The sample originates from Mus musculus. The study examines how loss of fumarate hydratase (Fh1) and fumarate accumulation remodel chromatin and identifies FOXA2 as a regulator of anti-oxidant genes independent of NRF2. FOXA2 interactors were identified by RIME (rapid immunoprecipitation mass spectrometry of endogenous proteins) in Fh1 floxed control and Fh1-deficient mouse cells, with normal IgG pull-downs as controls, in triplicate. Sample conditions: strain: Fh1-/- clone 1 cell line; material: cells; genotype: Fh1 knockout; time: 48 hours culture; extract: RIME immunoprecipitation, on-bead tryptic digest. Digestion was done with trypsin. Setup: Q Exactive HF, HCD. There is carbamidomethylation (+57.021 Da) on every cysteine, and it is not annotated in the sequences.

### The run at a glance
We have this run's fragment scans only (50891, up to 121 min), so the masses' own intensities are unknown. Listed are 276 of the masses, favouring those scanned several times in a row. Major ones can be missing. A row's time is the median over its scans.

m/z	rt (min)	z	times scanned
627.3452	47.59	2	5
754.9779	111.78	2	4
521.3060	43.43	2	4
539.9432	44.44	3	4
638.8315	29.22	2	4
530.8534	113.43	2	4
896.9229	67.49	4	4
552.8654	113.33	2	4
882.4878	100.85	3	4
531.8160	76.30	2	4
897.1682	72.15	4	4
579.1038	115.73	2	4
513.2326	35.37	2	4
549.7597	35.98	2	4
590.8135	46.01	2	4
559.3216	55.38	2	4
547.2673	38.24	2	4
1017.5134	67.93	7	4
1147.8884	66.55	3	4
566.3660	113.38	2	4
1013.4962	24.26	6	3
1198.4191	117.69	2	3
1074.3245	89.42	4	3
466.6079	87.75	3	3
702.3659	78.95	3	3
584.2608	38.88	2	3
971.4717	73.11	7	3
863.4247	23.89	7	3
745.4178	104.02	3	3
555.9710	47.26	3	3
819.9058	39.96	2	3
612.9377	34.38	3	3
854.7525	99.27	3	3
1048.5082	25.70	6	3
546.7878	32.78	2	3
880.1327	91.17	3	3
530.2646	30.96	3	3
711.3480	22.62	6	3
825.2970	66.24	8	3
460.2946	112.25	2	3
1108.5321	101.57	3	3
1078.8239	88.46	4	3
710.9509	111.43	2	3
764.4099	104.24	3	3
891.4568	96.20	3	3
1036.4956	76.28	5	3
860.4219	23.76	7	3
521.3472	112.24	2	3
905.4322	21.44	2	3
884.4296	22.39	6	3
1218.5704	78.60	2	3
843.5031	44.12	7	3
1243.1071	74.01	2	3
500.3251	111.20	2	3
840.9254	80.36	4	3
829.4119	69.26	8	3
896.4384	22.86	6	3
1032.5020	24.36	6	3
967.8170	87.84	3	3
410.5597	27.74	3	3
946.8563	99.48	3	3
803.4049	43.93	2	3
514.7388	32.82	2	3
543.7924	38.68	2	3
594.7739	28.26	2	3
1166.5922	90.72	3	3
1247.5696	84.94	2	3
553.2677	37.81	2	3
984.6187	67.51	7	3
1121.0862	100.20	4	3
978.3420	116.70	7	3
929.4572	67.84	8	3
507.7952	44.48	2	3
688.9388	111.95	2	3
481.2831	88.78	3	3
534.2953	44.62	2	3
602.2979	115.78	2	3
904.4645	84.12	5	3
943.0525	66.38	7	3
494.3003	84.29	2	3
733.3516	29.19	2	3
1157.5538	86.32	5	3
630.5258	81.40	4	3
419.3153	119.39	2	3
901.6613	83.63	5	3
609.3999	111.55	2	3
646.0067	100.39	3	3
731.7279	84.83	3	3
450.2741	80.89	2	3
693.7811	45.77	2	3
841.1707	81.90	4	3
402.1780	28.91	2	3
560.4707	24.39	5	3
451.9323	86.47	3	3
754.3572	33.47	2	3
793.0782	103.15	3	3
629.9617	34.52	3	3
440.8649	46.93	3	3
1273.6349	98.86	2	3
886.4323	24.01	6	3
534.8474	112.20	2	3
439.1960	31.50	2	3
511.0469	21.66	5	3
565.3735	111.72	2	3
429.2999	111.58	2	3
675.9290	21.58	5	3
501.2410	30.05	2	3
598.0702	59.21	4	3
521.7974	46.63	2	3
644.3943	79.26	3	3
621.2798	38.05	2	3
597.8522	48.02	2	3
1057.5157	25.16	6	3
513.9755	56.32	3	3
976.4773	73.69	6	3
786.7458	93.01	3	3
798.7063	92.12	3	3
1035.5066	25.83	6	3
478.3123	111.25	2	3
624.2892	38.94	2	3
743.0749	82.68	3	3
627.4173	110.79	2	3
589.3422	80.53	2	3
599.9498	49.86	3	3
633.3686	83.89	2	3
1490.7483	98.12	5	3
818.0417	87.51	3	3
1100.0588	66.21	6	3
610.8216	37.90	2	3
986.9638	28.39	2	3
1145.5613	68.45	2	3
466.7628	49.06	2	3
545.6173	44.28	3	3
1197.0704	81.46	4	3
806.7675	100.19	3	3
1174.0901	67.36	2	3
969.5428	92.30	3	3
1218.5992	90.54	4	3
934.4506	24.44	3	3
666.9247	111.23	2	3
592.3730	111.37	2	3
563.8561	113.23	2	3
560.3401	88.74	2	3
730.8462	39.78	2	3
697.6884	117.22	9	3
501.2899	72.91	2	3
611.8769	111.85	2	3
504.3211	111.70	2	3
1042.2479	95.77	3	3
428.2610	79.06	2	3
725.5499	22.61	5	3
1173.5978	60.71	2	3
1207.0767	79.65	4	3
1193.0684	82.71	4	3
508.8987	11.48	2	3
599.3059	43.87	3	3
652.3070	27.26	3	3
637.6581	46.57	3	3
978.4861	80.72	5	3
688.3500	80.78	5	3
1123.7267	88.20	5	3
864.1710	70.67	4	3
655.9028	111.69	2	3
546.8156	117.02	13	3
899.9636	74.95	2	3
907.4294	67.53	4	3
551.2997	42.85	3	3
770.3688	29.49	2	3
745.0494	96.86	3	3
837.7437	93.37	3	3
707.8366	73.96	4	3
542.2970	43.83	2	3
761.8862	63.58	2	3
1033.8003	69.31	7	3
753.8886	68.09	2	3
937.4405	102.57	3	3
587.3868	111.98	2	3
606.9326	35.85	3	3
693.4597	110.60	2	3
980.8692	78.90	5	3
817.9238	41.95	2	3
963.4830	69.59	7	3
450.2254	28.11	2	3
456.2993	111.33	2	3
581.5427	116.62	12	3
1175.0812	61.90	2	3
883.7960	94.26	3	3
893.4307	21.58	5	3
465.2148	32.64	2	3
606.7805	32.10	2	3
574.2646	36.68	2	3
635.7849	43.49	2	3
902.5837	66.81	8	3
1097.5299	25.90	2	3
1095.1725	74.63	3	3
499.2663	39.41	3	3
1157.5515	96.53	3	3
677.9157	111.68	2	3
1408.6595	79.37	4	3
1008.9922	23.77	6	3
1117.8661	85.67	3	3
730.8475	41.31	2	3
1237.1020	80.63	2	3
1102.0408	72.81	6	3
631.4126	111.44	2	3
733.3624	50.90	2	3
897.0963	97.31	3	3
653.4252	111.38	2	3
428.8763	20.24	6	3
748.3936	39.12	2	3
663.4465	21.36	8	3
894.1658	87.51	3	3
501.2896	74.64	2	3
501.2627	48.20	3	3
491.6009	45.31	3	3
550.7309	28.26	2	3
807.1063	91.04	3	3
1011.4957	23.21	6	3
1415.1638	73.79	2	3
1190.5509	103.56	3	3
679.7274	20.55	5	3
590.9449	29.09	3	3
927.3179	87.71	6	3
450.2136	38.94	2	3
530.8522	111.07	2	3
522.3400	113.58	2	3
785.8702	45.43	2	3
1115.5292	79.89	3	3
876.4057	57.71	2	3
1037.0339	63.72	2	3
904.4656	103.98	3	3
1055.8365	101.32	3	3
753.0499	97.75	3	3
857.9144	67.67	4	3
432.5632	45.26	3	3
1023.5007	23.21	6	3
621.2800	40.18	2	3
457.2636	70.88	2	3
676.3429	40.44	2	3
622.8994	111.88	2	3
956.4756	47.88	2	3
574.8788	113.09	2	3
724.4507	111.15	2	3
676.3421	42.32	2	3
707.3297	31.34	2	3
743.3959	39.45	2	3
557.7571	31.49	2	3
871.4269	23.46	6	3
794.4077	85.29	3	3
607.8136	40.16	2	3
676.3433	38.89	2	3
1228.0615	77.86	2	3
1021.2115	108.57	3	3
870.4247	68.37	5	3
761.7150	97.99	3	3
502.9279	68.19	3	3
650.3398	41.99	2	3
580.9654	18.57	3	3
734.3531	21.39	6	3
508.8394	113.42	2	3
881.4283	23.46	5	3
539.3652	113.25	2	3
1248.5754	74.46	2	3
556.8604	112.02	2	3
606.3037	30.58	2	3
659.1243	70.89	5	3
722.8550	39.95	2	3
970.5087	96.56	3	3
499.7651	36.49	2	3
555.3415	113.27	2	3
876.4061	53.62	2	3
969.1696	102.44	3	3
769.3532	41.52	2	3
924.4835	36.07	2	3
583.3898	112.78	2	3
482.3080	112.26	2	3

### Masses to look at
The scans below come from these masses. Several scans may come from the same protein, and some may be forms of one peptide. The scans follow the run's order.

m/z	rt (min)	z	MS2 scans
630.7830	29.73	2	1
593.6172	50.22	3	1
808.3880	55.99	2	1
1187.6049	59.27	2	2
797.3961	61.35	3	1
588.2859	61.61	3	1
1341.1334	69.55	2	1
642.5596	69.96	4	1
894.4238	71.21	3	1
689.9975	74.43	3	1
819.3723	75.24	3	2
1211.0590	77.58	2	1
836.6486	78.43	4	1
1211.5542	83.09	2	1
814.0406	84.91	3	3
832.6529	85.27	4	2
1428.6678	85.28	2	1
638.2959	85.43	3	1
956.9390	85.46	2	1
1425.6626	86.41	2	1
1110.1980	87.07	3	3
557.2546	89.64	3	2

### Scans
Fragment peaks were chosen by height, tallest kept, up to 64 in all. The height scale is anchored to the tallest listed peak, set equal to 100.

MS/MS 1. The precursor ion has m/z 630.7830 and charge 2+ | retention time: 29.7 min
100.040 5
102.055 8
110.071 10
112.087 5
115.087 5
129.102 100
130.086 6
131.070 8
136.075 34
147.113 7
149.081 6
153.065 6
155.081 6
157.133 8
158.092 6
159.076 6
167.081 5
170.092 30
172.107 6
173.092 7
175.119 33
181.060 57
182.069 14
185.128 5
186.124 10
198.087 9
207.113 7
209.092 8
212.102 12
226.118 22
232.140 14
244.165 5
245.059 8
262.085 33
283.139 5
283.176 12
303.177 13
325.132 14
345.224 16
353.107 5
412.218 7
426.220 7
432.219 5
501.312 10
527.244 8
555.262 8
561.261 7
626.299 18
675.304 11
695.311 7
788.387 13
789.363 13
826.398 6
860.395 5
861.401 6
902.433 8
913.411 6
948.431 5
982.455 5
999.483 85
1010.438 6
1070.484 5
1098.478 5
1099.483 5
Ions assigned:
- y1 +R, 175.12
- y2 +Q, 303.18
- y3 +E, 432.22
- y4 +E, 561.26
- y5 +N, 675.30
- y6 +L, 788.39
- y7 +N, 902.43
- y8 +P, 999.48
- b2 +NM[+15.9949], 262.09
- y1-NH3, 158.09
- y8-NH3, 982.46
- b2-CH4SO, 198.09
- b2-NH3, 245.06
- imm. E, 102.06
- imm. R-NH3, 112.09
Possible peptides: {"NM[+15.9949]PNLNEEQR": "confident"}

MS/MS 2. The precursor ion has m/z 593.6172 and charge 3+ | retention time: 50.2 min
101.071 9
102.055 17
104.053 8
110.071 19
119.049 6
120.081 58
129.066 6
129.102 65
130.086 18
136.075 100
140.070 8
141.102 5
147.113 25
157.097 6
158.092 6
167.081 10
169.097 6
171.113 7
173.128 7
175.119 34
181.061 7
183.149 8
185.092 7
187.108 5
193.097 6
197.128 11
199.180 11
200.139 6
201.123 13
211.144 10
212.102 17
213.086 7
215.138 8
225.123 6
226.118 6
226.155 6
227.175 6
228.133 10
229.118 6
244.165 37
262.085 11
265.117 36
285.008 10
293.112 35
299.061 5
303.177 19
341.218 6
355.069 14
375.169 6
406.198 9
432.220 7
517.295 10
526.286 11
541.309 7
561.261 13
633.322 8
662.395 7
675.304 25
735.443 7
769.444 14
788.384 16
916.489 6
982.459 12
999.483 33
Against scan 1, the neutral mass is about 518.28 Da heavier. Recurring here: that scan's y1, y2, y3, y4, y5, y6 and y8.
Ions assigned:
- y1 +R, 175.12
- y2 +Q, 303.18
- y3 +E, 432.22
- y4 +E, 561.26
- y5 +N, 675.30
- y6 +L, 788.38
- y8 +PN, 999.48
- b2 +YE, 293.11
- b3 +I, 406.20
- b5 +LN, 633.32
- y1-NH3, 158.09
- y8-NH3, 982.46
- a2, 265.12
- internal ILN, 341.22
- internal LNM[+15.9949], 375.17
- imm. Q, 101.07
- imm. E, 102.06
- imm. M, 104.05
- imm. Y, 136.08
Possible peptides: {"YEILNM[+15.9949]PNLNEEQR": "confident"}

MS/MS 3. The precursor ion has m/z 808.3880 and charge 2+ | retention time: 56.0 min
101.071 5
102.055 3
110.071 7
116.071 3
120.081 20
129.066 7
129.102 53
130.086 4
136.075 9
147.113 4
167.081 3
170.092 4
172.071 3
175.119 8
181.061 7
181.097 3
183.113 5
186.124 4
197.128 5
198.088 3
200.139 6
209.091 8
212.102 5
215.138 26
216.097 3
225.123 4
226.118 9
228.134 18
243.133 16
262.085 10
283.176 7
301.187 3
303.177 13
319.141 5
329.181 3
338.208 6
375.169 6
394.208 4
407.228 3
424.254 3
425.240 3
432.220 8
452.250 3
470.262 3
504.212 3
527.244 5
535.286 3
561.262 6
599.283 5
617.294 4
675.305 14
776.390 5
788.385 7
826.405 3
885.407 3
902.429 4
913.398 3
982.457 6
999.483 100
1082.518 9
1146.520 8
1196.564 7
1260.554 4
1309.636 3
Compared with scan 2, the neutral mass is about 163.07 Da lighter. The peaks in common include scan 2's y1, y2, y3, y4, y5, y6 and y8. Shifted by that mass: scan 2's b3 to 243.13 (b2 here), b5 to 470.26 (b4 here).
Ions assigned:
- y1 +R, 175.12
- y2 +Q, 303.18
- y3 +E, 432.22
- y4 +E, 561.26
- y5 +N, 675.31
- y6 +L, 788.39
- y7 +N, 902.43
- y8 +P, 999.48
- y9 +M[+15.9949], 1146.52
- y10 +N, 1260.55
- b2 +EI, 243.13
- b4 +LN, 470.26
- b5 +M[+15.9949], 617.29
- y7-NH3, 885.41
- y8-NH3, 982.46
- y9-CH4SO, 1082.52
- y10-CH4SO, 1196.56
- b2-H2O, 225.12
- b3-H2O, 338.21
- b4-H2O, 452.25
- b5-H2O, 599.28
- a1, 102.06
- a2, 215.14
- precursor-CH4SO++, 776.39
- internal LN-CO, 200.14
- internal PN, 212.10
- internal LN, 228.13
- internal NM[+15.9949], 262.09
- internal LNM[+15.9949], 375.17
- imm. Q, 101.07
Possible peptides: {"EILNM[+15.9949]PNLNEEQR": "confident"}

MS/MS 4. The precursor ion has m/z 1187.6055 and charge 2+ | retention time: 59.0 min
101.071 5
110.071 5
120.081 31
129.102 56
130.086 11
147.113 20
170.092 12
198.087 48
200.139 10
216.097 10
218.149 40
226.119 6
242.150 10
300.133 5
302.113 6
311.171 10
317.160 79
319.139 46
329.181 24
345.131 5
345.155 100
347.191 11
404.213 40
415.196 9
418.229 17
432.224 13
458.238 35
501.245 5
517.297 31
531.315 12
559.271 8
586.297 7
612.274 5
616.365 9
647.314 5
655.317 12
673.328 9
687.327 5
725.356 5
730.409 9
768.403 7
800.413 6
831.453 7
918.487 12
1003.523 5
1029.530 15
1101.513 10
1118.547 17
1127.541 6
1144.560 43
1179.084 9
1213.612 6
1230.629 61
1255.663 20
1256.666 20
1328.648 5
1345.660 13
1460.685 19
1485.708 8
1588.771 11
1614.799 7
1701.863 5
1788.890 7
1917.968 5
Ions assigned:
- y1 +K, 147.11
- y2 +A, 218.15
- y3 +E, 347.19
- y4 +G, 404.21
- y5 +L, 517.30
- y6 +V, 616.37
- y7 +N, 730.41
- y8 +T, 831.45
- y9 +S, 918.49
- y12 +PSQ, 1230.63
- y13 +D, 1345.66
- y14 +D, 1460.69
- y15 +K, 1588.77
- y16 +L, 1701.86
- y17 +S, 1788.89
- b2 +[+26.0157]-NG, 198.09
- b3 +F, 345.16
- b4 +I, 458.24
- b5 +Q, 586.30
- b6 +S, 673.33
- b9 +LKD, 1029.53
- b10 +D, 1144.56
- b12 +PS, 1328.65
- y1-H2O, 129.10
- y1-NH3, 130.09
- y2-H2O, 200.14
- y3-H2O, 329.18
- y12-NH3, 1213.61
- b6-H2O, 655.32
- b7-H2O, 768.40
- b10-NH3, 1127.54
- a2, 170.09
- a3, 317.16
- precursor-NH3++, 1179.08
- internal QS, 216.10
- internal IQ, 242.15
- imm. Q, 101.07
- imm. F, 120.08
Possible peptides: {"[+26.0157]-NGFIQSLKDDPSQSTNVLGEAK": "fairly confident"}

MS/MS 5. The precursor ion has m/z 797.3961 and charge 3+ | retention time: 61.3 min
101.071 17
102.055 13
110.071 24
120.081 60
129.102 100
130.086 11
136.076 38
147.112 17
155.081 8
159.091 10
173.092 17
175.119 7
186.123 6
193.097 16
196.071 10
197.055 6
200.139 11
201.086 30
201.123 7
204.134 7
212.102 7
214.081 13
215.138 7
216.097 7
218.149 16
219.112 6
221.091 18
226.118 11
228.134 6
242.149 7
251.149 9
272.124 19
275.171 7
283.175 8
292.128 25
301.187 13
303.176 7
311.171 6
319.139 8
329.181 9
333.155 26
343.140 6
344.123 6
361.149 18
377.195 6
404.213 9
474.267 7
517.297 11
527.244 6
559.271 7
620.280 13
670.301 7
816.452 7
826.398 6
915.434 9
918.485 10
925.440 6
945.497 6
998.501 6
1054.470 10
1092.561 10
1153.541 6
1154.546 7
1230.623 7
Ions assigned:
- y1 +K, 147.11
- y2 +A, 218.15
- y4 +GE, 404.21
- y5 +L, 517.30
- y9, 918.49
- y12 +PSQ, 1230.62
- b2 +[+42.0106]-NG, 214.08
- b3 +F, 361.15
- y1-H2O, 129.10
- y1-NH3, 130.09
- y2-H2O, 200.14
- y2-NH3, 201.12
- y3-H2O, 329.18
- b2-H2O, 196.07
- b2-NH3, 197.06
- b3-H2O, 343.14
- b3-NH3, 344.12
- a3, 333.16
- imm. Q, 101.07
- imm. E, 102.06
- imm. F, 120.08
Possible peptides: {"[+42.0106]-NGFIQSLKDDPSQSTNVLGEAK": "doubtful"}

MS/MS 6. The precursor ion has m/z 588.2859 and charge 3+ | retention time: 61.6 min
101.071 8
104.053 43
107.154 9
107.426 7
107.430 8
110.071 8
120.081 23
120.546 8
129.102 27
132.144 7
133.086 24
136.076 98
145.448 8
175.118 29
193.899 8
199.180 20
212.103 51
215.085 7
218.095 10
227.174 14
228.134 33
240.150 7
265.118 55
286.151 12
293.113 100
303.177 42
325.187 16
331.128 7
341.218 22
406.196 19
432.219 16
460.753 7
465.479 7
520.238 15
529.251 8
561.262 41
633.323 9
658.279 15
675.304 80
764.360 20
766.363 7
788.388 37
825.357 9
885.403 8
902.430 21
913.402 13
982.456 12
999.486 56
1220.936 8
Against scan 2, this peptide measures about 15.99 Da lighter. Recurring here: scan 2's b5, y1, y2, y3, y4, y5, y6 and y8.
Ions assigned:
- y1 +R, 175.12
- y2 +Q, 303.18
- y3 +E, 432.22
- y4 +E, 561.26
- y5 +N, 675.30
- y6 +L, 788.39
- y7 +N, 902.43
- y8 +P, 999.49
- b2 +YE, 293.11
- b3 +I, 406.20
- b5 +LN, 633.32
- b6 +M, 764.36
- y2-NH3, 286.15
- y5-NH3, 658.28
- y7-NH3, 885.40
- y8-NH3, 982.46
- a2, 265.12
- internal IL-CO, 199.18
- internal PN, 212.10
- internal IL, 227.17
- internal LN, 228.13
- internal PNL, 325.19
- internal ILN, 341.22
- imm. Q, 101.07
- imm. M, 104.05
- imm. Y, 136.08
Possible peptides: {"YEILNMPNLNEEQR": "confident"}

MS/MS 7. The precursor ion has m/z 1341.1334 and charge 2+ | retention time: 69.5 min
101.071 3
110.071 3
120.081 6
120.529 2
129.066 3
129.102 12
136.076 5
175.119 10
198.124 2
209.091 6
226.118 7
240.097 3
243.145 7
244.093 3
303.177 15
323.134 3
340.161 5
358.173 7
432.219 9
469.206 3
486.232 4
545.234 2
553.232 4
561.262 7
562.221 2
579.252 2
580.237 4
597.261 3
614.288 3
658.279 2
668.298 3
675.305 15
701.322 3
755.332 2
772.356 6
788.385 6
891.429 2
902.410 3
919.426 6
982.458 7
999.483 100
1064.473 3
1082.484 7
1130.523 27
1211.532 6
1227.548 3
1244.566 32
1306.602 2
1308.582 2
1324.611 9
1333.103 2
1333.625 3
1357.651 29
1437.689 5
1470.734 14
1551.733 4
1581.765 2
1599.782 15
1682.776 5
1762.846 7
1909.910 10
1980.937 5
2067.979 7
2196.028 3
Compared with scan 6, the neutral mass is about 918.42 Da heavier. Recurring here: that scan's y1, y2, y3, y4, y5, y6 and y8. Shifted by that mass: scan 6's b2 to 1211.53 (b10 here), b3 to 1324.61 (b11 here), b5 to 1551.73 (b13 here), b6 to 1682.78 (b14 here).
Ions assigned:
- y1 +R, 175.12
- y2 +Q, 303.18
- y3 +E, 432.22
- y4 +E, 561.26
- y5 +N, 675.31
- y6 +L, 788.39
- y8 +PN, 999.48
- y9 +M, 1130.52
- y10 +N, 1244.57
- y11 +L, 1357.65
- y12 +I, 1470.73
- y13 +E, 1599.78
- y14 +Y, 1762.85
- y15 +F, 1909.91
- y16 +A, 1980.94
- y17 +S, 2067.98
- y18 +Q, 2196.03
- b2 +NK, 243.15
- b3 +D, 358.17
- b4 +Q, 486.23
- b5 +Q, 614.29
- b6 +S, 701.32
- b7 +A, 772.36
- b8 +F, 919.43
- b9 +Y, 1082.48
- b10 +E, 1211.53
- b11 +I, 1324.61
- b12 +L, 1437.69
- b13 +N, 1551.73
- b14 +M, 1682.78
- y5-NH3, 658.28
- y8-NH3, 982.46
- y10-NH3, 1227.55
- y13-H2O, 1581.77
- b2-NH3, 226.12
- b3-H2O, 340.16
- b4-NH3, 469.21
- b5-NH3, 597.26
- b7-NH3, 755.33
- b9-H2O, 1064.47
- b11-H2O, 1306.60
- a8, 891.43
- internal DQ, 244.09
- imm. Q, 101.07
- imm. F, 120.08
- imm. Y, 136.08
Possible peptides: {"NKDQQSAFYEILNMPNLNEEQR": "confident"}

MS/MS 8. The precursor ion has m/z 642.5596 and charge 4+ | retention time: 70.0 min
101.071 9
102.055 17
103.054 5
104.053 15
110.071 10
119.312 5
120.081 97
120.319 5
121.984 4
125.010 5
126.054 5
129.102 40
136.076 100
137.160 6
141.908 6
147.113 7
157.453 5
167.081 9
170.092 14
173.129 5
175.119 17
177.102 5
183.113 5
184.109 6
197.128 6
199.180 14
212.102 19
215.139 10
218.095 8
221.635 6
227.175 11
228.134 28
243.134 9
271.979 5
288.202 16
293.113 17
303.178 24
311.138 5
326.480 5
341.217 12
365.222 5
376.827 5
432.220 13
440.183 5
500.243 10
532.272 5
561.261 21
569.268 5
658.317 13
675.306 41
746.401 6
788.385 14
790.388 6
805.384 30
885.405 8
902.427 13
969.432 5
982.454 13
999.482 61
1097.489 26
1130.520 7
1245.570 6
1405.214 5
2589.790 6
Compared with scan 7, the neutral mass is about 114.04 Da lighter. Shared peaks include that scan's y1, y2, y3, y4, y5, y6, y8 and y9. Moved by the same mass: that scan's b5 to 500.24 (b4 here), b7 to 658.32 (b6 here), b8 to 805.38 (b7 here), b10 to 1097.49 (b9 here).
Ions assigned:
- y1 +R, 175.12
- y2 +Q, 303.18
- y3 +E, 432.22
- y4 +E, 561.26
- y5 +N, 675.31
- y6 +L, 788.39
- y7 +N, 902.43
- y8 +P, 999.48
- y9 +M, 1130.52
- b4, 500.24
- b6 +SA, 658.32
- b7 +F, 805.38
- b9 +YE, 1097.49
- y7-NH3, 885.41
- y8-NH3, 982.45
- b5-H2O, 569.27
- internal PN-CO, 184.11
- internal IL-CO, 199.18
- internal PN, 212.10
- internal EI-CO, 215.14
- internal IL, 227.18
- internal LN, 228.13
- internal EI, 243.13
- internal YE, 293.11
- internal FY, 311.14
- internal ILN, 341.22
- internal FYE, 440.18
- imm. Q, 101.07
- imm. E, 102.06
- imm. M, 104.05
- imm. F, 120.08
- imm. Y, 136.08
Possible peptides: {"KDQQSAFYEILNMPNLNEEQR": "confident"}

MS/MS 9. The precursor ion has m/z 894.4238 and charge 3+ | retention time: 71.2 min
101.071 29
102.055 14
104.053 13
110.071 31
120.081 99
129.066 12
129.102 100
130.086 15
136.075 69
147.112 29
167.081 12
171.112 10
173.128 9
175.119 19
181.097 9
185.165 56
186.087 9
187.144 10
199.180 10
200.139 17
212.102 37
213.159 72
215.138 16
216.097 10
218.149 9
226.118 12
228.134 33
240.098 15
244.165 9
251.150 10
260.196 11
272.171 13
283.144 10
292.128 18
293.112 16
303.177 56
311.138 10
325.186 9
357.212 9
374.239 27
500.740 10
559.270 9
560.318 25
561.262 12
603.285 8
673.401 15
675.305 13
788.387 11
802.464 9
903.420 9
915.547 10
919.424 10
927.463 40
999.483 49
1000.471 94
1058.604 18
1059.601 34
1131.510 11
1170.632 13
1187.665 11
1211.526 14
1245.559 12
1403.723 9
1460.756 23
Same neutral mass as scan 7, in a different charge state, but 2 min later. The peaks in common include scan 7's b8, b10, y1, y2, y4, y5, y6 and y8.
Ions assigned:
- y1 +R, 175.12
- y2 +Q, 303.18
- y4 +EE, 561.26
- y5 +N, 675.31
- y6 +L, 788.39
- y8 +PN, 999.48
- b8, 919.42
- b10 +YE, 1211.53
- b2-NH3, 226.12
- b21-NH3++, 1245.56
- internal PNL, 325.19
- imm. Q, 101.07
- imm. E, 102.06
- imm. M, 104.05
- imm. F, 120.08
- imm. Y, 136.08
Possible peptides: {"NKDQQSAFYEILNMPNLNEEQR": "fairly confident"}

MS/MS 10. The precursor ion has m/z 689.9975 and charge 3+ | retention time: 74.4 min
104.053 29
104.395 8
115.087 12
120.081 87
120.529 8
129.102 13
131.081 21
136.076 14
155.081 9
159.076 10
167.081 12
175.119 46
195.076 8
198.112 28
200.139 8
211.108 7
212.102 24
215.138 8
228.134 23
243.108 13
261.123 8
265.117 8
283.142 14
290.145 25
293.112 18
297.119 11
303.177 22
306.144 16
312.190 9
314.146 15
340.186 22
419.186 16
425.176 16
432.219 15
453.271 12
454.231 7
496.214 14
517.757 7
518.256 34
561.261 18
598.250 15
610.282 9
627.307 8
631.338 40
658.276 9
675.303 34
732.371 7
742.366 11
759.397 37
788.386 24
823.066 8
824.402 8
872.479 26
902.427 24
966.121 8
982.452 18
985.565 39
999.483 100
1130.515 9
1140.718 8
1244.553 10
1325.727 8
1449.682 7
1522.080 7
Compared with scan 6, this peptide measures about 305.13 Da heavier. Recurring here: scan 6's y1, y2, y3, y4, y5, y6, y7 and y8. Shifted by that mass: that scan's b2 to 598.25 (b5 here).
Ions assigned:
- y1 +R, 175.12
- y2 +Q, 303.18
- y3 +E, 432.22
- y4 +E, 561.26
- y5 +N, 675.30
- y6 +L, 788.39
- y7 +N, 902.43
- y8 +P, 999.48
- y9 +M, 1130.52
- b2 +SA, 159.08
- b3 +F, 306.14
- b5 +YE, 598.25
- y5-NH3, 658.28
- y8-NH3, 982.45
- a2, 131.08
- internal LN-CO, 200.14
- internal PN, 212.10
- internal LN, 228.13
- internal YE-CO, 265.12
- internal YE, 293.11
- imm. M, 104.05
- imm. F, 120.08
- imm. Y, 136.08
Possible peptides: {"SAFYEILNMPNLNEEQR": "confident"}

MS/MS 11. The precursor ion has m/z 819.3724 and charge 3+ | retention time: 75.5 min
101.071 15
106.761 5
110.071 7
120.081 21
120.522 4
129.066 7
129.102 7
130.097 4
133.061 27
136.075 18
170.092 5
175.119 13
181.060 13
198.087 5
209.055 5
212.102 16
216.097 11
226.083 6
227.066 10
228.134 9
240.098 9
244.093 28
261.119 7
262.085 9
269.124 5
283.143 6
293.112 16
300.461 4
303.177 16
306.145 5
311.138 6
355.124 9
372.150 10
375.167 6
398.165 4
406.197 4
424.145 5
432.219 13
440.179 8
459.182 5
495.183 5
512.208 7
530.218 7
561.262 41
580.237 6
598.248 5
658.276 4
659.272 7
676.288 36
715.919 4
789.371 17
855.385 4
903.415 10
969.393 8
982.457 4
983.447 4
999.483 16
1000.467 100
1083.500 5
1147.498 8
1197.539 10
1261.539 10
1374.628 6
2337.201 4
Compared with scan 2, this peptide measures about 677.27 Da heavier. The peaks in common include scan 2's y1, y2, y3 and y4.
Ions assigned:
- y1 +R, 175.12
- y2 +Q, 303.18
- y3 +E, 432.22
- y4 +E, 561.26
- y5 +N[+0.9840], 676.29
- y6 +L, 789.37
- y7 +N, 903.42
- y8 +P, 1000.47
- y9 +M[+15.9949], 1147.50
- y10 +N, 1261.54
- y11 +L, 1374.63
- b2 +DQ, 244.09
- b3 +Q, 372.15
- b4 +S, 459.18
- b5 +A, 530.22
- b8 +FYE, 969.39
- y5-H2O, 658.28
- y8-H2O, 982.46
- y8-NH3, 983.45
- y9-CH4SO, 1083.50
- y10-CH4SO, 1197.54
- b2-H2O, 226.08
- b2-NH3, 227.07
- b3-NH3, 355.12
- b5-H2O, 512.21
- b6-H2O, 659.27
- a2, 216.10
- internal PN, 212.10
- internal LN, 228.13
- internal NM[+15.9949], 262.09
- internal FY-CO, 283.14
- internal YE, 293.11
- internal SAF, 306.15
- internal FY, 311.14
- internal LNM[+15.9949], 375.17
- internal YEI, 406.20
- internal FYE, 440.18
- imm. Q, 101.07
- imm. F, 120.08
- imm. Y, 136.08
Possible peptides: {"DQQSAFYEILNM[+15.9949]PNLN[+0.9840]EEQR": "confident"}

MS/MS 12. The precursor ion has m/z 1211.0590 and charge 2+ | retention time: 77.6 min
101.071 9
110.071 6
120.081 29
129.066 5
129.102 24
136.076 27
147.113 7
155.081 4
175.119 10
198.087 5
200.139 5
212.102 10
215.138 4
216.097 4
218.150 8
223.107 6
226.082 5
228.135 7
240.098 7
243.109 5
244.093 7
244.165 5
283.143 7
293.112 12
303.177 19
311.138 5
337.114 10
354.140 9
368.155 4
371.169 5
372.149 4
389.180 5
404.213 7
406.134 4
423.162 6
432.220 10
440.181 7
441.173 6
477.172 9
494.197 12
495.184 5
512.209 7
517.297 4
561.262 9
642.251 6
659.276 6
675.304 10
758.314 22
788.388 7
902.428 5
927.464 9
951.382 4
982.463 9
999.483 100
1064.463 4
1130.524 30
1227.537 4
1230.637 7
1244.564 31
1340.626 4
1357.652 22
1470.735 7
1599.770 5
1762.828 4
Ions assigned: none
Possible peptides: not identified

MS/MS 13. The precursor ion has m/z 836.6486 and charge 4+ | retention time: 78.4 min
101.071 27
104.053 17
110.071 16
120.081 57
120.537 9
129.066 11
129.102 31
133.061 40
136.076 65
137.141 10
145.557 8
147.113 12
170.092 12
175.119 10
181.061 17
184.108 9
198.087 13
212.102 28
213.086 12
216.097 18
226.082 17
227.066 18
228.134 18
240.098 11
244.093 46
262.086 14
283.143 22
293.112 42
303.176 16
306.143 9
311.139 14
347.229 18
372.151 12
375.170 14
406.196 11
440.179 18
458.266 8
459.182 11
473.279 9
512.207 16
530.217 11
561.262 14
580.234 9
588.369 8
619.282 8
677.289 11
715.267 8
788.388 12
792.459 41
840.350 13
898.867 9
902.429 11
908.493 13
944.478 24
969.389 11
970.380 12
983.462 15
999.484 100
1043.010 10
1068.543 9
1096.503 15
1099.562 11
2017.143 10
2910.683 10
Compared with scan 11, this peptide measures about 887.47 Da heavier. Shared peaks include scan 11's b2, b3, b4, b5 and b8.
Ions assigned:
- y1 +K, 147.11
- y3 +SL, 347.23
- y5 +IQ, 588.37
- y7 +GF, 792.46
- y16++, 944.48
- b2 +DQ, 244.09
- b3 +Q, 372.15
- b4 +S, 459.18
- b5 +A, 530.22
- b6 +F, 677.29
- b7 +Y, 840.35
- b8 +E, 969.39
- y1-H2O, 129.10
- b2-H2O, 226.08
- b2-NH3, 227.07
- b5-H2O, 512.21
- a2, 216.10
- internal SAF, 306.14
- internal LNM[+15.9949], 375.17
- internal YEI, 406.20
- internal FYE, 440.18
- imm. Q, 101.07
- imm. M, 104.05
- imm. F, 120.08
- imm. Y, 136.08
Possible peptides: {"DQQSAFYEILNM[+15.9949]PNLNEEQRN[+0.9840]GFIQSLK": "leaning", "DQQSAFYEILNM[+15.9949]PNLN[+0.9840]EEQRNGFIQSLK": "doubtful", "DQQSAFYEILNM[+15.9949]PN[+0.9840]LNEEQRNGFIQSLK": "doubtful"}

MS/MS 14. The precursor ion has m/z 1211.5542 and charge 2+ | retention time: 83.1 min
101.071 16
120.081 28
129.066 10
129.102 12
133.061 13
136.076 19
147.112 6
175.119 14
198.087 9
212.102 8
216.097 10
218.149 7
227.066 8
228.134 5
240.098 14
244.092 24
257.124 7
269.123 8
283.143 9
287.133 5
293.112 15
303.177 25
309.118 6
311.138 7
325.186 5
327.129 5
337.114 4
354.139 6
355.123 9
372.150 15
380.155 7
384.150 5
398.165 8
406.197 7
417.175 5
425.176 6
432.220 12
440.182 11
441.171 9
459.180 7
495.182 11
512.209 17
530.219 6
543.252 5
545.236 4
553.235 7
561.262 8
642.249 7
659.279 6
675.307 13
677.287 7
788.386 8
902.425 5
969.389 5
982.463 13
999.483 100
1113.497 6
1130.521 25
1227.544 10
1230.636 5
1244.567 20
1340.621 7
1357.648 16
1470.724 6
Ions assigned: none
Possible peptides: unknown

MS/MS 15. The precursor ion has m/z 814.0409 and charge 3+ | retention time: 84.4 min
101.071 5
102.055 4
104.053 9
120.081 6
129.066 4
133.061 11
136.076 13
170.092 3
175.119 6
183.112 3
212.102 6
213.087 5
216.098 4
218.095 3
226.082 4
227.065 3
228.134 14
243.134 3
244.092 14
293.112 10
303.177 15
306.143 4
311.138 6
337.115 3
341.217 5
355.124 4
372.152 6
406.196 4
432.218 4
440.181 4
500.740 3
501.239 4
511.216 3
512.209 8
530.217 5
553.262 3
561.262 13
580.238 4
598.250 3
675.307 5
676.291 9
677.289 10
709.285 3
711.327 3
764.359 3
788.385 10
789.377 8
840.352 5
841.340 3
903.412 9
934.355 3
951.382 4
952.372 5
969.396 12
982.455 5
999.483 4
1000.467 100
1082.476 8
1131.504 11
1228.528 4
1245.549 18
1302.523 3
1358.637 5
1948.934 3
Compared with scan 11, the neutral mass is about 15.99 Da lighter. The peaks in common include scan 11's b5, b8, y1, y2, y3, y4, y7 and y8. Shifted by that mass: that scan's y9 to 1131.50, y10 to 1245.55, y11 to 1358.64.
Ions assigned:
- y1 +R, 175.12
- y2 +Q, 303.18
- y3 +E, 432.22
- y4 +E, 561.26
- y5 +N, 675.31
- y6 +L, 788.39
- y7 +N[+0.9840], 903.41
- y8 +P, 1000.47
- y8++, 500.74
- y9 +M, 1131.50
- y10 +N, 1245.55
- y11 +L, 1358.64
- b2 +DQ, 244.09
- b3 +Q, 372.15
- b5 +SA, 530.22
- b6 +F, 677.29
- b7 +Y, 840.35
- b8 +E, 969.40
- b9 +I, 1082.48
- y8-H2O, 982.46
- y10-NH3, 1228.53
- b2-H2O, 226.08
- b2-NH3, 227.07
- b3-NH3, 355.12
- b5-H2O, 512.21
- b8-H2O, 951.38
- b8-NH3, 952.37
- a2, 216.10
- internal PN[+0.9840], 213.09
- internal LN, 228.13
- internal EI, 243.13
- internal YE, 293.11
- internal SAF, 306.14
- internal FY, 311.14
- internal ILN, 341.22
- internal YEI, 406.20
- internal FYE, 440.18
- internal AFYE, 511.22
- internal FYEI, 553.26
- imm. Q, 101.07
- imm. E, 102.06
- imm. M, 104.05
- imm. F, 120.08
- imm. Y, 136.08
Possible peptides: {"DQQSAFYEILNMPN[+0.9840]LNEEQR": "leaning", "DQQSAFYEILNMPNLN[+0.9840]EEQR": "doubtful"}

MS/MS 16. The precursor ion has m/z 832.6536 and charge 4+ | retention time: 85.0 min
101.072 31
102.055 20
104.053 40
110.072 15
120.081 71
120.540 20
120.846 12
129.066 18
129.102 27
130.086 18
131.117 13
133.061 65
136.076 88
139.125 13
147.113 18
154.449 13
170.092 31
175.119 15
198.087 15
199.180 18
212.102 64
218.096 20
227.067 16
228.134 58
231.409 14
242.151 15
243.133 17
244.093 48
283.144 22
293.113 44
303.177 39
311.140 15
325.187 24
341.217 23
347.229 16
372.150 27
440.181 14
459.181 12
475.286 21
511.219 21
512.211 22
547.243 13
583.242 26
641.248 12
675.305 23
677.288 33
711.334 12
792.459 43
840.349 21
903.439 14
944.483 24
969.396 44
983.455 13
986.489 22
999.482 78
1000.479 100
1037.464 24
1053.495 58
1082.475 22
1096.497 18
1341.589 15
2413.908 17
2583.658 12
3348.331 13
Compared with scan 11, the neutral mass is about 871.49 Da heavier. Recurring here: that scan's b2, b3, b4 and b8.
Ions assigned:
- y1 +K, 147.11
- y3 +SL, 347.23
- y4 +Q, 475.29
- y7 +GFI, 792.46
- y16++, 944.48
- b2 +DQ, 244.09
- b3 +Q, 372.15
- b4 +S, 459.18
- b6 +AF, 677.29
- b7 +Y, 840.35
- b8 +E, 969.40
- b9 +I, 1082.48
- y1-H2O, 129.10
- y1-NH3, 130.09
- b2-NH3, 227.07
- b5-H2O, 512.21
- internal PNL, 325.19
- internal ILN, 341.22
- internal FYE, 440.18
- internal AFYE, 511.22
- imm. Q, 101.07
- imm. E, 102.06
- imm. M, 104.05
- imm. F, 120.08
- imm. Y, 136.08
Possible peptides: {"DQQSAFYEILNMPNLNEEQRN[+0.9840]GFIQSLK": "leaning", "DQQSAFYEILNMPN[+0.9840]LNEEQRNGFIQSLK": "doubtful", "DQQSAFYEILNMPNLN[+0.9840]EEQRNGFIQSLK": "doubtful"}

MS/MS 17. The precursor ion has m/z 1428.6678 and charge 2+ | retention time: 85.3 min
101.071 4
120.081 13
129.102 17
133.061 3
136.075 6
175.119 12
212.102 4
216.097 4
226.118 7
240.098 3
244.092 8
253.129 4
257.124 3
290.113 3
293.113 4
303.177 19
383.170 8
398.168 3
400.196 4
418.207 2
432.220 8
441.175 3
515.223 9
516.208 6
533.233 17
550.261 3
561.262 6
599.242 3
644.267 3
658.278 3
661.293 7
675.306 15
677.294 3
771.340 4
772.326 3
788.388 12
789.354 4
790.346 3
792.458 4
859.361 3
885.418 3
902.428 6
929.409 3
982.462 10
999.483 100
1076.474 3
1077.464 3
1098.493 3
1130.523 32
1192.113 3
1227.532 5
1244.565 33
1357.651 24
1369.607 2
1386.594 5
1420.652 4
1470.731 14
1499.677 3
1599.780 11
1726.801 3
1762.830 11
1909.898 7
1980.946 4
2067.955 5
Relative to scan 7, the neutral mass is about 175.07 Da heavier. Recurring here: that scan's y9, y10, y11, y12, y13, y14, y15 and y16. Shifted by that mass: that scan's b2 to 418.21 (b3 here), b3 to 533.23 (b4 here), b4 to 661.29 (b5 here), b5 to 789.35 (b6 here), b10 to 1386.59 (b11 here).
Ions assigned:
- y1 +R, 175.12
- y2 +Q, 303.18
- y3 +E, 432.22
- y4 +E, 561.26
- y5 +N, 675.31
- y6 +L, 788.39
- y7 +N, 902.43
- y8 +P, 999.48
- y9 +M, 1130.52
- y10 +N, 1244.57
- y11 +L, 1357.65
- y12 +I, 1470.73
- y13 +E, 1599.78
- y14 +Y, 1762.83
- y15 +F, 1909.90
- y16 +A, 1980.95
- b2 +[+27.9949]-FN, 290.11
- b3 +K, 418.21
- b4 +D, 533.23
- b5 +Q, 661.29
- b6 +Q, 789.35
- b11, 1386.59
- b12 +I, 1499.68
- b14 +LN, 1726.80
- y5-NH3, 658.28
- y8-NH3, 982.46
- y10-NH3, 1227.53
- b3-H2O, 400.20
- b4-H2O, 515.22
- b4-NH3, 516.21
- b5-NH3, 644.27
- b6-H2O, 771.34
- b6-NH3, 772.33
- b7-NH3, 859.36
- b8-H2O, 929.41
- b9-H2O, 1076.47
- b9-NH3, 1077.46
- internal PN, 212.10
- internal QS, 216.10
- internal DQ, 244.09
- internal QQ, 257.12
- internal YE, 293.11
- imm. Q, 101.07
- imm. F, 120.08
- imm. Y, 136.08
Possible peptides: {"[+27.9949]-FNKDQQSAFYEILNMPNLNEEQR": "fairly confident", "FNK[+27.9949]DQQSAFYEILNMPNLNEEQR": "doubtful"}

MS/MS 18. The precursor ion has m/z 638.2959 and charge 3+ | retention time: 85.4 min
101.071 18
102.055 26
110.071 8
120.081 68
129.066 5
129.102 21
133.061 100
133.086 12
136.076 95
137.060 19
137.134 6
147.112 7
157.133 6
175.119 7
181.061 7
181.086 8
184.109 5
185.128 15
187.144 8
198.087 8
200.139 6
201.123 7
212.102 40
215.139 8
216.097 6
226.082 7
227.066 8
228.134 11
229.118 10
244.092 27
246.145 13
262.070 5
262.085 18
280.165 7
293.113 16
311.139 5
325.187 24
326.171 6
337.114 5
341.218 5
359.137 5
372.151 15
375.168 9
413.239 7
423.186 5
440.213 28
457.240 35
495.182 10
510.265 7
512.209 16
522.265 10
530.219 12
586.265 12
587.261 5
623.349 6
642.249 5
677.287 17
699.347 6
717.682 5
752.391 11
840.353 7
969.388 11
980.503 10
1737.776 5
Relative to scan 11, the neutral mass is about 543.23 Da lighter. Shared peaks include scan 11's b2, b3, b5 and b8. Moved by the same mass: that scan's y5 to 133.06 (y1 here), y6 to 246.15 (y2 here), y8 to 457.24 (y4 here).
Ions assigned:
- y1 +N, 133.06
- y2 +L, 246.15
- y4 +PN, 457.24
- b2 +DQ, 244.09
- b3 +Q, 372.15
- b5 +SA, 530.22
- b6 +F, 677.29
- b7 +Y, 840.35
- b8 +E, 969.39
- y2-H2O, 228.13
- y2-NH3, 229.12
- y4-NH3, 440.21
- b2-H2O, 226.08
- b2-NH3, 227.07
- b5-H2O, 512.21
- a2, 216.10
- internal PN-CO, 184.11
- internal PN, 212.10
- internal NM[+15.9949], 262.09
- internal YE, 293.11
- internal FY, 311.14
- internal PNL, 325.19
- internal ILN, 341.22
- internal NM[+15.9949]P, 359.14
- internal LNM[+15.9949], 375.17
- imm. Q, 101.07
- imm. E, 102.06
- imm. F, 120.08
- imm. Y, 136.08
Possible peptides: {"DQQSAFYEILNM[+15.9949]PNLN": "confident"}

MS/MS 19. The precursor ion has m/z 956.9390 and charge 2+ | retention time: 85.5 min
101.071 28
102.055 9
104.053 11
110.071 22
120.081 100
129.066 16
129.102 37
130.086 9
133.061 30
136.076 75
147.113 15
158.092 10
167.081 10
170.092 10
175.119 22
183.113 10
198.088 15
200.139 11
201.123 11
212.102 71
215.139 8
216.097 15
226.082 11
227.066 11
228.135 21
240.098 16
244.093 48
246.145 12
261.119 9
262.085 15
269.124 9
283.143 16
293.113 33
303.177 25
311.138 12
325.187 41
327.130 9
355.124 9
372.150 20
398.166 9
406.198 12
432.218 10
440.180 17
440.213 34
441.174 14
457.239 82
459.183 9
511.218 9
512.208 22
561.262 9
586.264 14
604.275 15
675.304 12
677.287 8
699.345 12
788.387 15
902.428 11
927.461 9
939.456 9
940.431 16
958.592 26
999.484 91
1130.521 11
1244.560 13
The same neutral mass as scan 18, at another charge and at about the same time. Recurring here: scan 18's b2, b3, b6, y1, y2 and y4.
Ions assigned:
- y1 +N, 133.06
- y2 +L, 246.15
- y4 +PN, 457.24
- y5 +M[+15.9949], 604.28
- b2 +DQ, 244.09
- b3 +Q, 372.15
- b4 +S, 459.18
- b6 +AF, 677.29
- y2-H2O, 228.14
- y4-NH3, 440.21
- y8-NH3, 927.46
- b2-H2O, 226.08
- b2-NH3, 227.07
- b3-NH3, 355.12
- b4-H2O, 441.17
- b5-H2O, 512.21
- a2, 216.10
- internal PNL, 325.19
- internal YEI, 406.20
- internal FYE, 440.18
- internal AFYE, 511.22
- imm. Q, 101.07
- imm. E, 102.06
- imm. M, 104.05
- imm. F, 120.08
- imm. Y, 136.08
Possible peptides: {"DQQSAFYEILNM[+15.9949]PNLN": "confident"}

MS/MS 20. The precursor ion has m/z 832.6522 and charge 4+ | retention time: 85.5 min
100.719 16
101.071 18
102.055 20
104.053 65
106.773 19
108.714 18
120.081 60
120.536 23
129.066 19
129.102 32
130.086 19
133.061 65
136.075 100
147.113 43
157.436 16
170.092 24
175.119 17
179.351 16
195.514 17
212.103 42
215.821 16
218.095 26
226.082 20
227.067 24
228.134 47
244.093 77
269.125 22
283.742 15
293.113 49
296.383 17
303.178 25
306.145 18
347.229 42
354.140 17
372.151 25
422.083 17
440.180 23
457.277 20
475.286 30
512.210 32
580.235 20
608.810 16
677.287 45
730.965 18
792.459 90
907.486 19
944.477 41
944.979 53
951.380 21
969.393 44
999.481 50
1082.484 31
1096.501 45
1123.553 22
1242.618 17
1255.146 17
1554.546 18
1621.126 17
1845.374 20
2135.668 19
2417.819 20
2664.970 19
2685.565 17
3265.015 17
Against scan 11, the neutral mass is about 871.48 Da heavier. Shared peaks include scan 11's b2, b3 and b8.
Ions assigned:
- y1 +K, 147.11
- y3 +SL, 347.23
- y4 +Q, 475.29
- y7 +GFI, 792.46
- y8 +N[+0.9840], 907.49
- y16++, 944.48
- y19++ +LNM, 1123.55
- b2 +DQ, 244.09
- b3 +Q, 372.15
- b6 +SAF, 677.29
- b8 +YE, 969.39
- b9 +I, 1082.48
- y1-H2O, 129.10
- y1-NH3, 130.09
- y4-H2O, 457.28
- b2-H2O, 226.08
- b2-NH3, 227.07
- b3-H2O, 354.14
- b5-H2O, 512.21
- b8-H2O, 951.38
- internal PN, 212.10
- internal LN, 228.13
- internal YE, 293.11
- internal SAF, 306.15
- internal FYE, 440.18
- imm. Q, 101.07
- imm. E, 102.06
- imm. M, 104.05
- imm. F, 120.08
- imm. Y, 136.08
- y16++ 13C, 944.98
Possible peptides: {"DQQSAFYEILNMPNLNEEQRN[+0.9840]GFIQSLK": "fairly confident"}

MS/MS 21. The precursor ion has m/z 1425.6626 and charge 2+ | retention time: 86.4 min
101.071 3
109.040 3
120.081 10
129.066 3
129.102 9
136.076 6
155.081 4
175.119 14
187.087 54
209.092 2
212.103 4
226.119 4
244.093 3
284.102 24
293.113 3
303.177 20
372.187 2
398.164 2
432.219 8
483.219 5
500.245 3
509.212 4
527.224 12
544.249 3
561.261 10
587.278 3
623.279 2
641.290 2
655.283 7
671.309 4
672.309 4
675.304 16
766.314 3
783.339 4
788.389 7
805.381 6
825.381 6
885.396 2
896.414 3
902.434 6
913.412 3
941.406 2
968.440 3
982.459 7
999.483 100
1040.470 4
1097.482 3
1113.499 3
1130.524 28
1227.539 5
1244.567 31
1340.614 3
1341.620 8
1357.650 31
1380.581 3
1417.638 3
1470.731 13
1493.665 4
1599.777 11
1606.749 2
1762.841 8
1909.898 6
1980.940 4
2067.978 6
Against scan 17, the neutral mass is about 6.01 Da lighter. Recurring here: scan 17's y9, y10, y11, y12, y13, y14, y15 and y16. Moved by the same mass: scan 17's b4 to 527.22, b5 to 655.28, b6 to 783.34, b11 to 1380.58, b12 to 1493.67.
Ions assigned:
- y1 +R, 175.12
- y2 +Q, 303.18
- y3 +E, 432.22
- y4 +E, 561.26
- y5 +N, 675.30
- y6 +L, 788.39
- y7 +N, 902.43
- y8 +P, 999.48
- y9 +M, 1130.52
- y10 +N, 1244.57
- y11 +L, 1357.65
- y12 +I, 1470.73
- y13 +E, 1599.78
- y14 +Y, 1762.84
- y15 +F, 1909.90
- y16 +A, 1980.94
- y17 +S, 2067.98
- b4, 527.22
- b5 +Q, 655.28
- b6 +Q, 783.34
- b8 +SA, 941.41
- b11 +FYE, 1380.58
- b12 +I, 1493.67
- b13 +L, 1606.75
- y8-NH3, 982.46
- y9-NH3, 1113.50
- y10-NH3, 1227.54
- y11-NH3, 1340.61
- b4-H2O, 509.21
- b6-NH3, 766.31
- a8, 913.41
- internal PN, 212.10
- internal NE, 244.09
- internal YE, 293.11
- imm. Q, 101.07
- imm. F, 120.08
- imm. Y, 136.08
Possible peptides: {"FNKDQQSAFYEILNMPNLNEEQR, carrying a sodium ion in place of a proton (+21.982 Da) at an undetermined site": "fairly confident"}

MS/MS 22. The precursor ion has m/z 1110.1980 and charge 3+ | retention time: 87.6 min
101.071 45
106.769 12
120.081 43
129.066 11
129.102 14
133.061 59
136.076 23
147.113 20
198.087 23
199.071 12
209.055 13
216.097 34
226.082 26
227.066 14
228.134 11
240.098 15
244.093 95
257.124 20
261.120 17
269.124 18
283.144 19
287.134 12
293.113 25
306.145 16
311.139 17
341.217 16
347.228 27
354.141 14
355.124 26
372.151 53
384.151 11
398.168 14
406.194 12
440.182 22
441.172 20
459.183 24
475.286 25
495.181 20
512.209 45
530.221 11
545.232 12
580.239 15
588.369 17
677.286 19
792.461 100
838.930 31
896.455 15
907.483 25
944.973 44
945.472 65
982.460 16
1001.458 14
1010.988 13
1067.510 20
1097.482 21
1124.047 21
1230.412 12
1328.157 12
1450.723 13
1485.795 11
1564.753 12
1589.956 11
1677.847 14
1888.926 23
Ions assigned:
- y1 +K, 147.11
- y3 +SL, 347.23
- y4 +Q, 475.29
- y5 +I, 588.37
- y7 +GF, 792.46
- y8 +N[+0.9840], 907.48
- y14++, 838.93
- b2 +DQ, 244.09
- b3 +Q, 372.15
- b4 +S, 459.18
- b5 +A, 530.22
- b6 +F, 677.29
- y1-H2O, 129.10
- b2-H2O, 226.08
- b2-NH3, 227.07
- b3-H2O, 354.14
- b3-NH3, 355.12
- b4-H2O, 441.17
- b5-H2O, 512.21
- a2, 216.10
- internal LN, 228.13
- internal QQ, 257.12
- internal QSA-H2O, 269.12
- internal FY-CO, 283.14
- internal QSA, 287.13
- internal YE, 293.11
- internal SAF, 306.15
- internal FY, 311.14
- internal ILN, 341.22
- internal YEI, 406.19
- internal FYE, 440.18
- imm. Q, 101.07
- imm. F, 120.08
- imm. Y, 136.08
Possible peptides: {"DQQSAFYEILNMPNLNEEQRN[+0.9840]GFIQSLK picked at isotope +1": "fairly confident"}

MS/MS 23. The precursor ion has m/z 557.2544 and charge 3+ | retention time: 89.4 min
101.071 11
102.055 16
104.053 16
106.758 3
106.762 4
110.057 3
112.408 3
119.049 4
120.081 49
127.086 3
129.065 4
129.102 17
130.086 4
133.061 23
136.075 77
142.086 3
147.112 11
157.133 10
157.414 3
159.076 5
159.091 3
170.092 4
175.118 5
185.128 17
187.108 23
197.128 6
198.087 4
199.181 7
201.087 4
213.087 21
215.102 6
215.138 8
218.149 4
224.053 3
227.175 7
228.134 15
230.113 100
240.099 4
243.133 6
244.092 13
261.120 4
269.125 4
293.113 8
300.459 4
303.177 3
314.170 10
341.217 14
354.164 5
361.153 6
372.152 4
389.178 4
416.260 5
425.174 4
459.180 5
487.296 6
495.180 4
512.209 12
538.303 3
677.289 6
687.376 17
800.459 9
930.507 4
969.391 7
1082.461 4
Against scan 19, the neutral mass is about 243.12 Da lighter. Recurring here: scan 19's b2, b3, b4, b6 and y1. Moved by the same mass: that scan's y5 to 361.15 (y3 here).
Ions assigned:
- y1 +N, 133.06
- y2 +P, 230.11
- y3 +M, 361.15
- b2 +DQ, 244.09
- b3 +Q, 372.15
- b4 +S, 459.18
- b6 +AF, 677.29
- b8 +YE, 969.39
- y2-NH3, 213.09
- b5-H2O, 512.21
- internal SA, 159.08
- internal IL-CO, 199.18
- internal EI-CO, 215.14
- internal IL, 227.18
- internal LN, 228.13
- internal EI, 243.13
- internal YE, 293.11
- internal ILN, 341.22
- imm. Q, 101.07
- imm. E, 102.06
- imm. M, 104.05
- imm. F, 120.08
- imm. Y, 136.08
Possible peptides: {"DQQSAFYEILNMPN": "confident"}

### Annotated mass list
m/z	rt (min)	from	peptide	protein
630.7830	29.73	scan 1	NM[+15.9949]PNLNEEQR	spa of Staphylococcus aureus, a contaminant
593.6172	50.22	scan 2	YEILNM[+15.9949]PNLNEEQR	spa of Staphylococcus aureus, a contaminant
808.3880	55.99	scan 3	EILNM[+15.9949]PNLNEEQR	spa of Staphylococcus aureus, a contaminant
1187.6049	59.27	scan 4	[+26.0157]-NGFIQSLKDDPSQSTNVLGEAK	spa of Staphylococcus aureus, a contaminant
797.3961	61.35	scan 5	[+42.0106]-NGFIQSLKDDPSQSTNVLGEAK (only a guess)	spa of Staphylococcus aureus, a contaminant, if the peptide is right
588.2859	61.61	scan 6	YEILNMPNLNEEQR	spa of Staphylococcus aureus, a contaminant
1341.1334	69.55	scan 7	NKDQQSAFYEILNMPNLNEEQR	spa of Staphylococcus aureus, a contaminant
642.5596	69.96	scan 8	KDQQSAFYEILNMPNLNEEQR	spa of Staphylococcus aureus, a contaminant
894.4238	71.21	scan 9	NKDQQSAFYEILNMPNLNEEQR	spa of Staphylococcus aureus, a contaminant
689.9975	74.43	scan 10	SAFYEILNMPNLNEEQR	spa of Staphylococcus aureus, a contaminant
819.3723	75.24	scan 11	DQQSAFYEILNM[+15.9949]PNLN[+0.9840]EEQR	spa of Staphylococcus aureus, a contaminant
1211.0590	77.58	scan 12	unknown	-
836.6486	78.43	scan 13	DQQSAFYEILNM[+15.9949]PNLNEEQRN[+0.9840]GFIQSLK (uncertain)	spa of Staphylococcus aureus, a contaminant
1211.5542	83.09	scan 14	unknown	-
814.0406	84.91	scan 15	DQQSAFYEILNMPN[+0.9840]LNEEQR (site uncertain)	spa of Staphylococcus aureus, a contaminant
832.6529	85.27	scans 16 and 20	DQQSAFYEILNMPNLNEEQRN[+0.9840]GFIQSLK	spa of Staphylococcus aureus, a contaminant
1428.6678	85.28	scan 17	[+27.9949]-FNKDQQSAFYEILNMPNLNEEQR (site uncertain)	spa of Staphylococcus aureus, a contaminant
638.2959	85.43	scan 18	DQQSAFYEILNM[+15.9949]PNLN	spa of Staphylococcus aureus, a contaminant
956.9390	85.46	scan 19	DQQSAFYEILNM[+15.9949]PNLN	spa of Staphylococcus aureus, a contaminant
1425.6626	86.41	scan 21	FNKDQQSAFYEILNMPNLNEEQR with a sodium ion in place of a proton (+21.982 Da); the site is not settled	spa of Staphylococcus aureus, a contaminant
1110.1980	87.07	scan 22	DQQSAFYEILNMPNLNEEQRN[+0.9840]GFIQSLK picked at isotope +1	spa of Staphylococcus aureus, a contaminant
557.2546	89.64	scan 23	DQQSAFYEILNMPN	spa of Staphylococcus aureus, a contaminant

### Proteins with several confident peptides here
- Scans 1, 2, 3, 4, 6, 7, 8, 9, 10, 11, 13, 15, 16, 17, 18, 19, 20, 21, 22 and 23: 12 peptides of Immunoglobulin G-binding protein A (spa, P38507, Staphylococcus aureus), a common contaminant. These scans cover residues 100-144 of its 508 residues. Scan 5 may belong here too.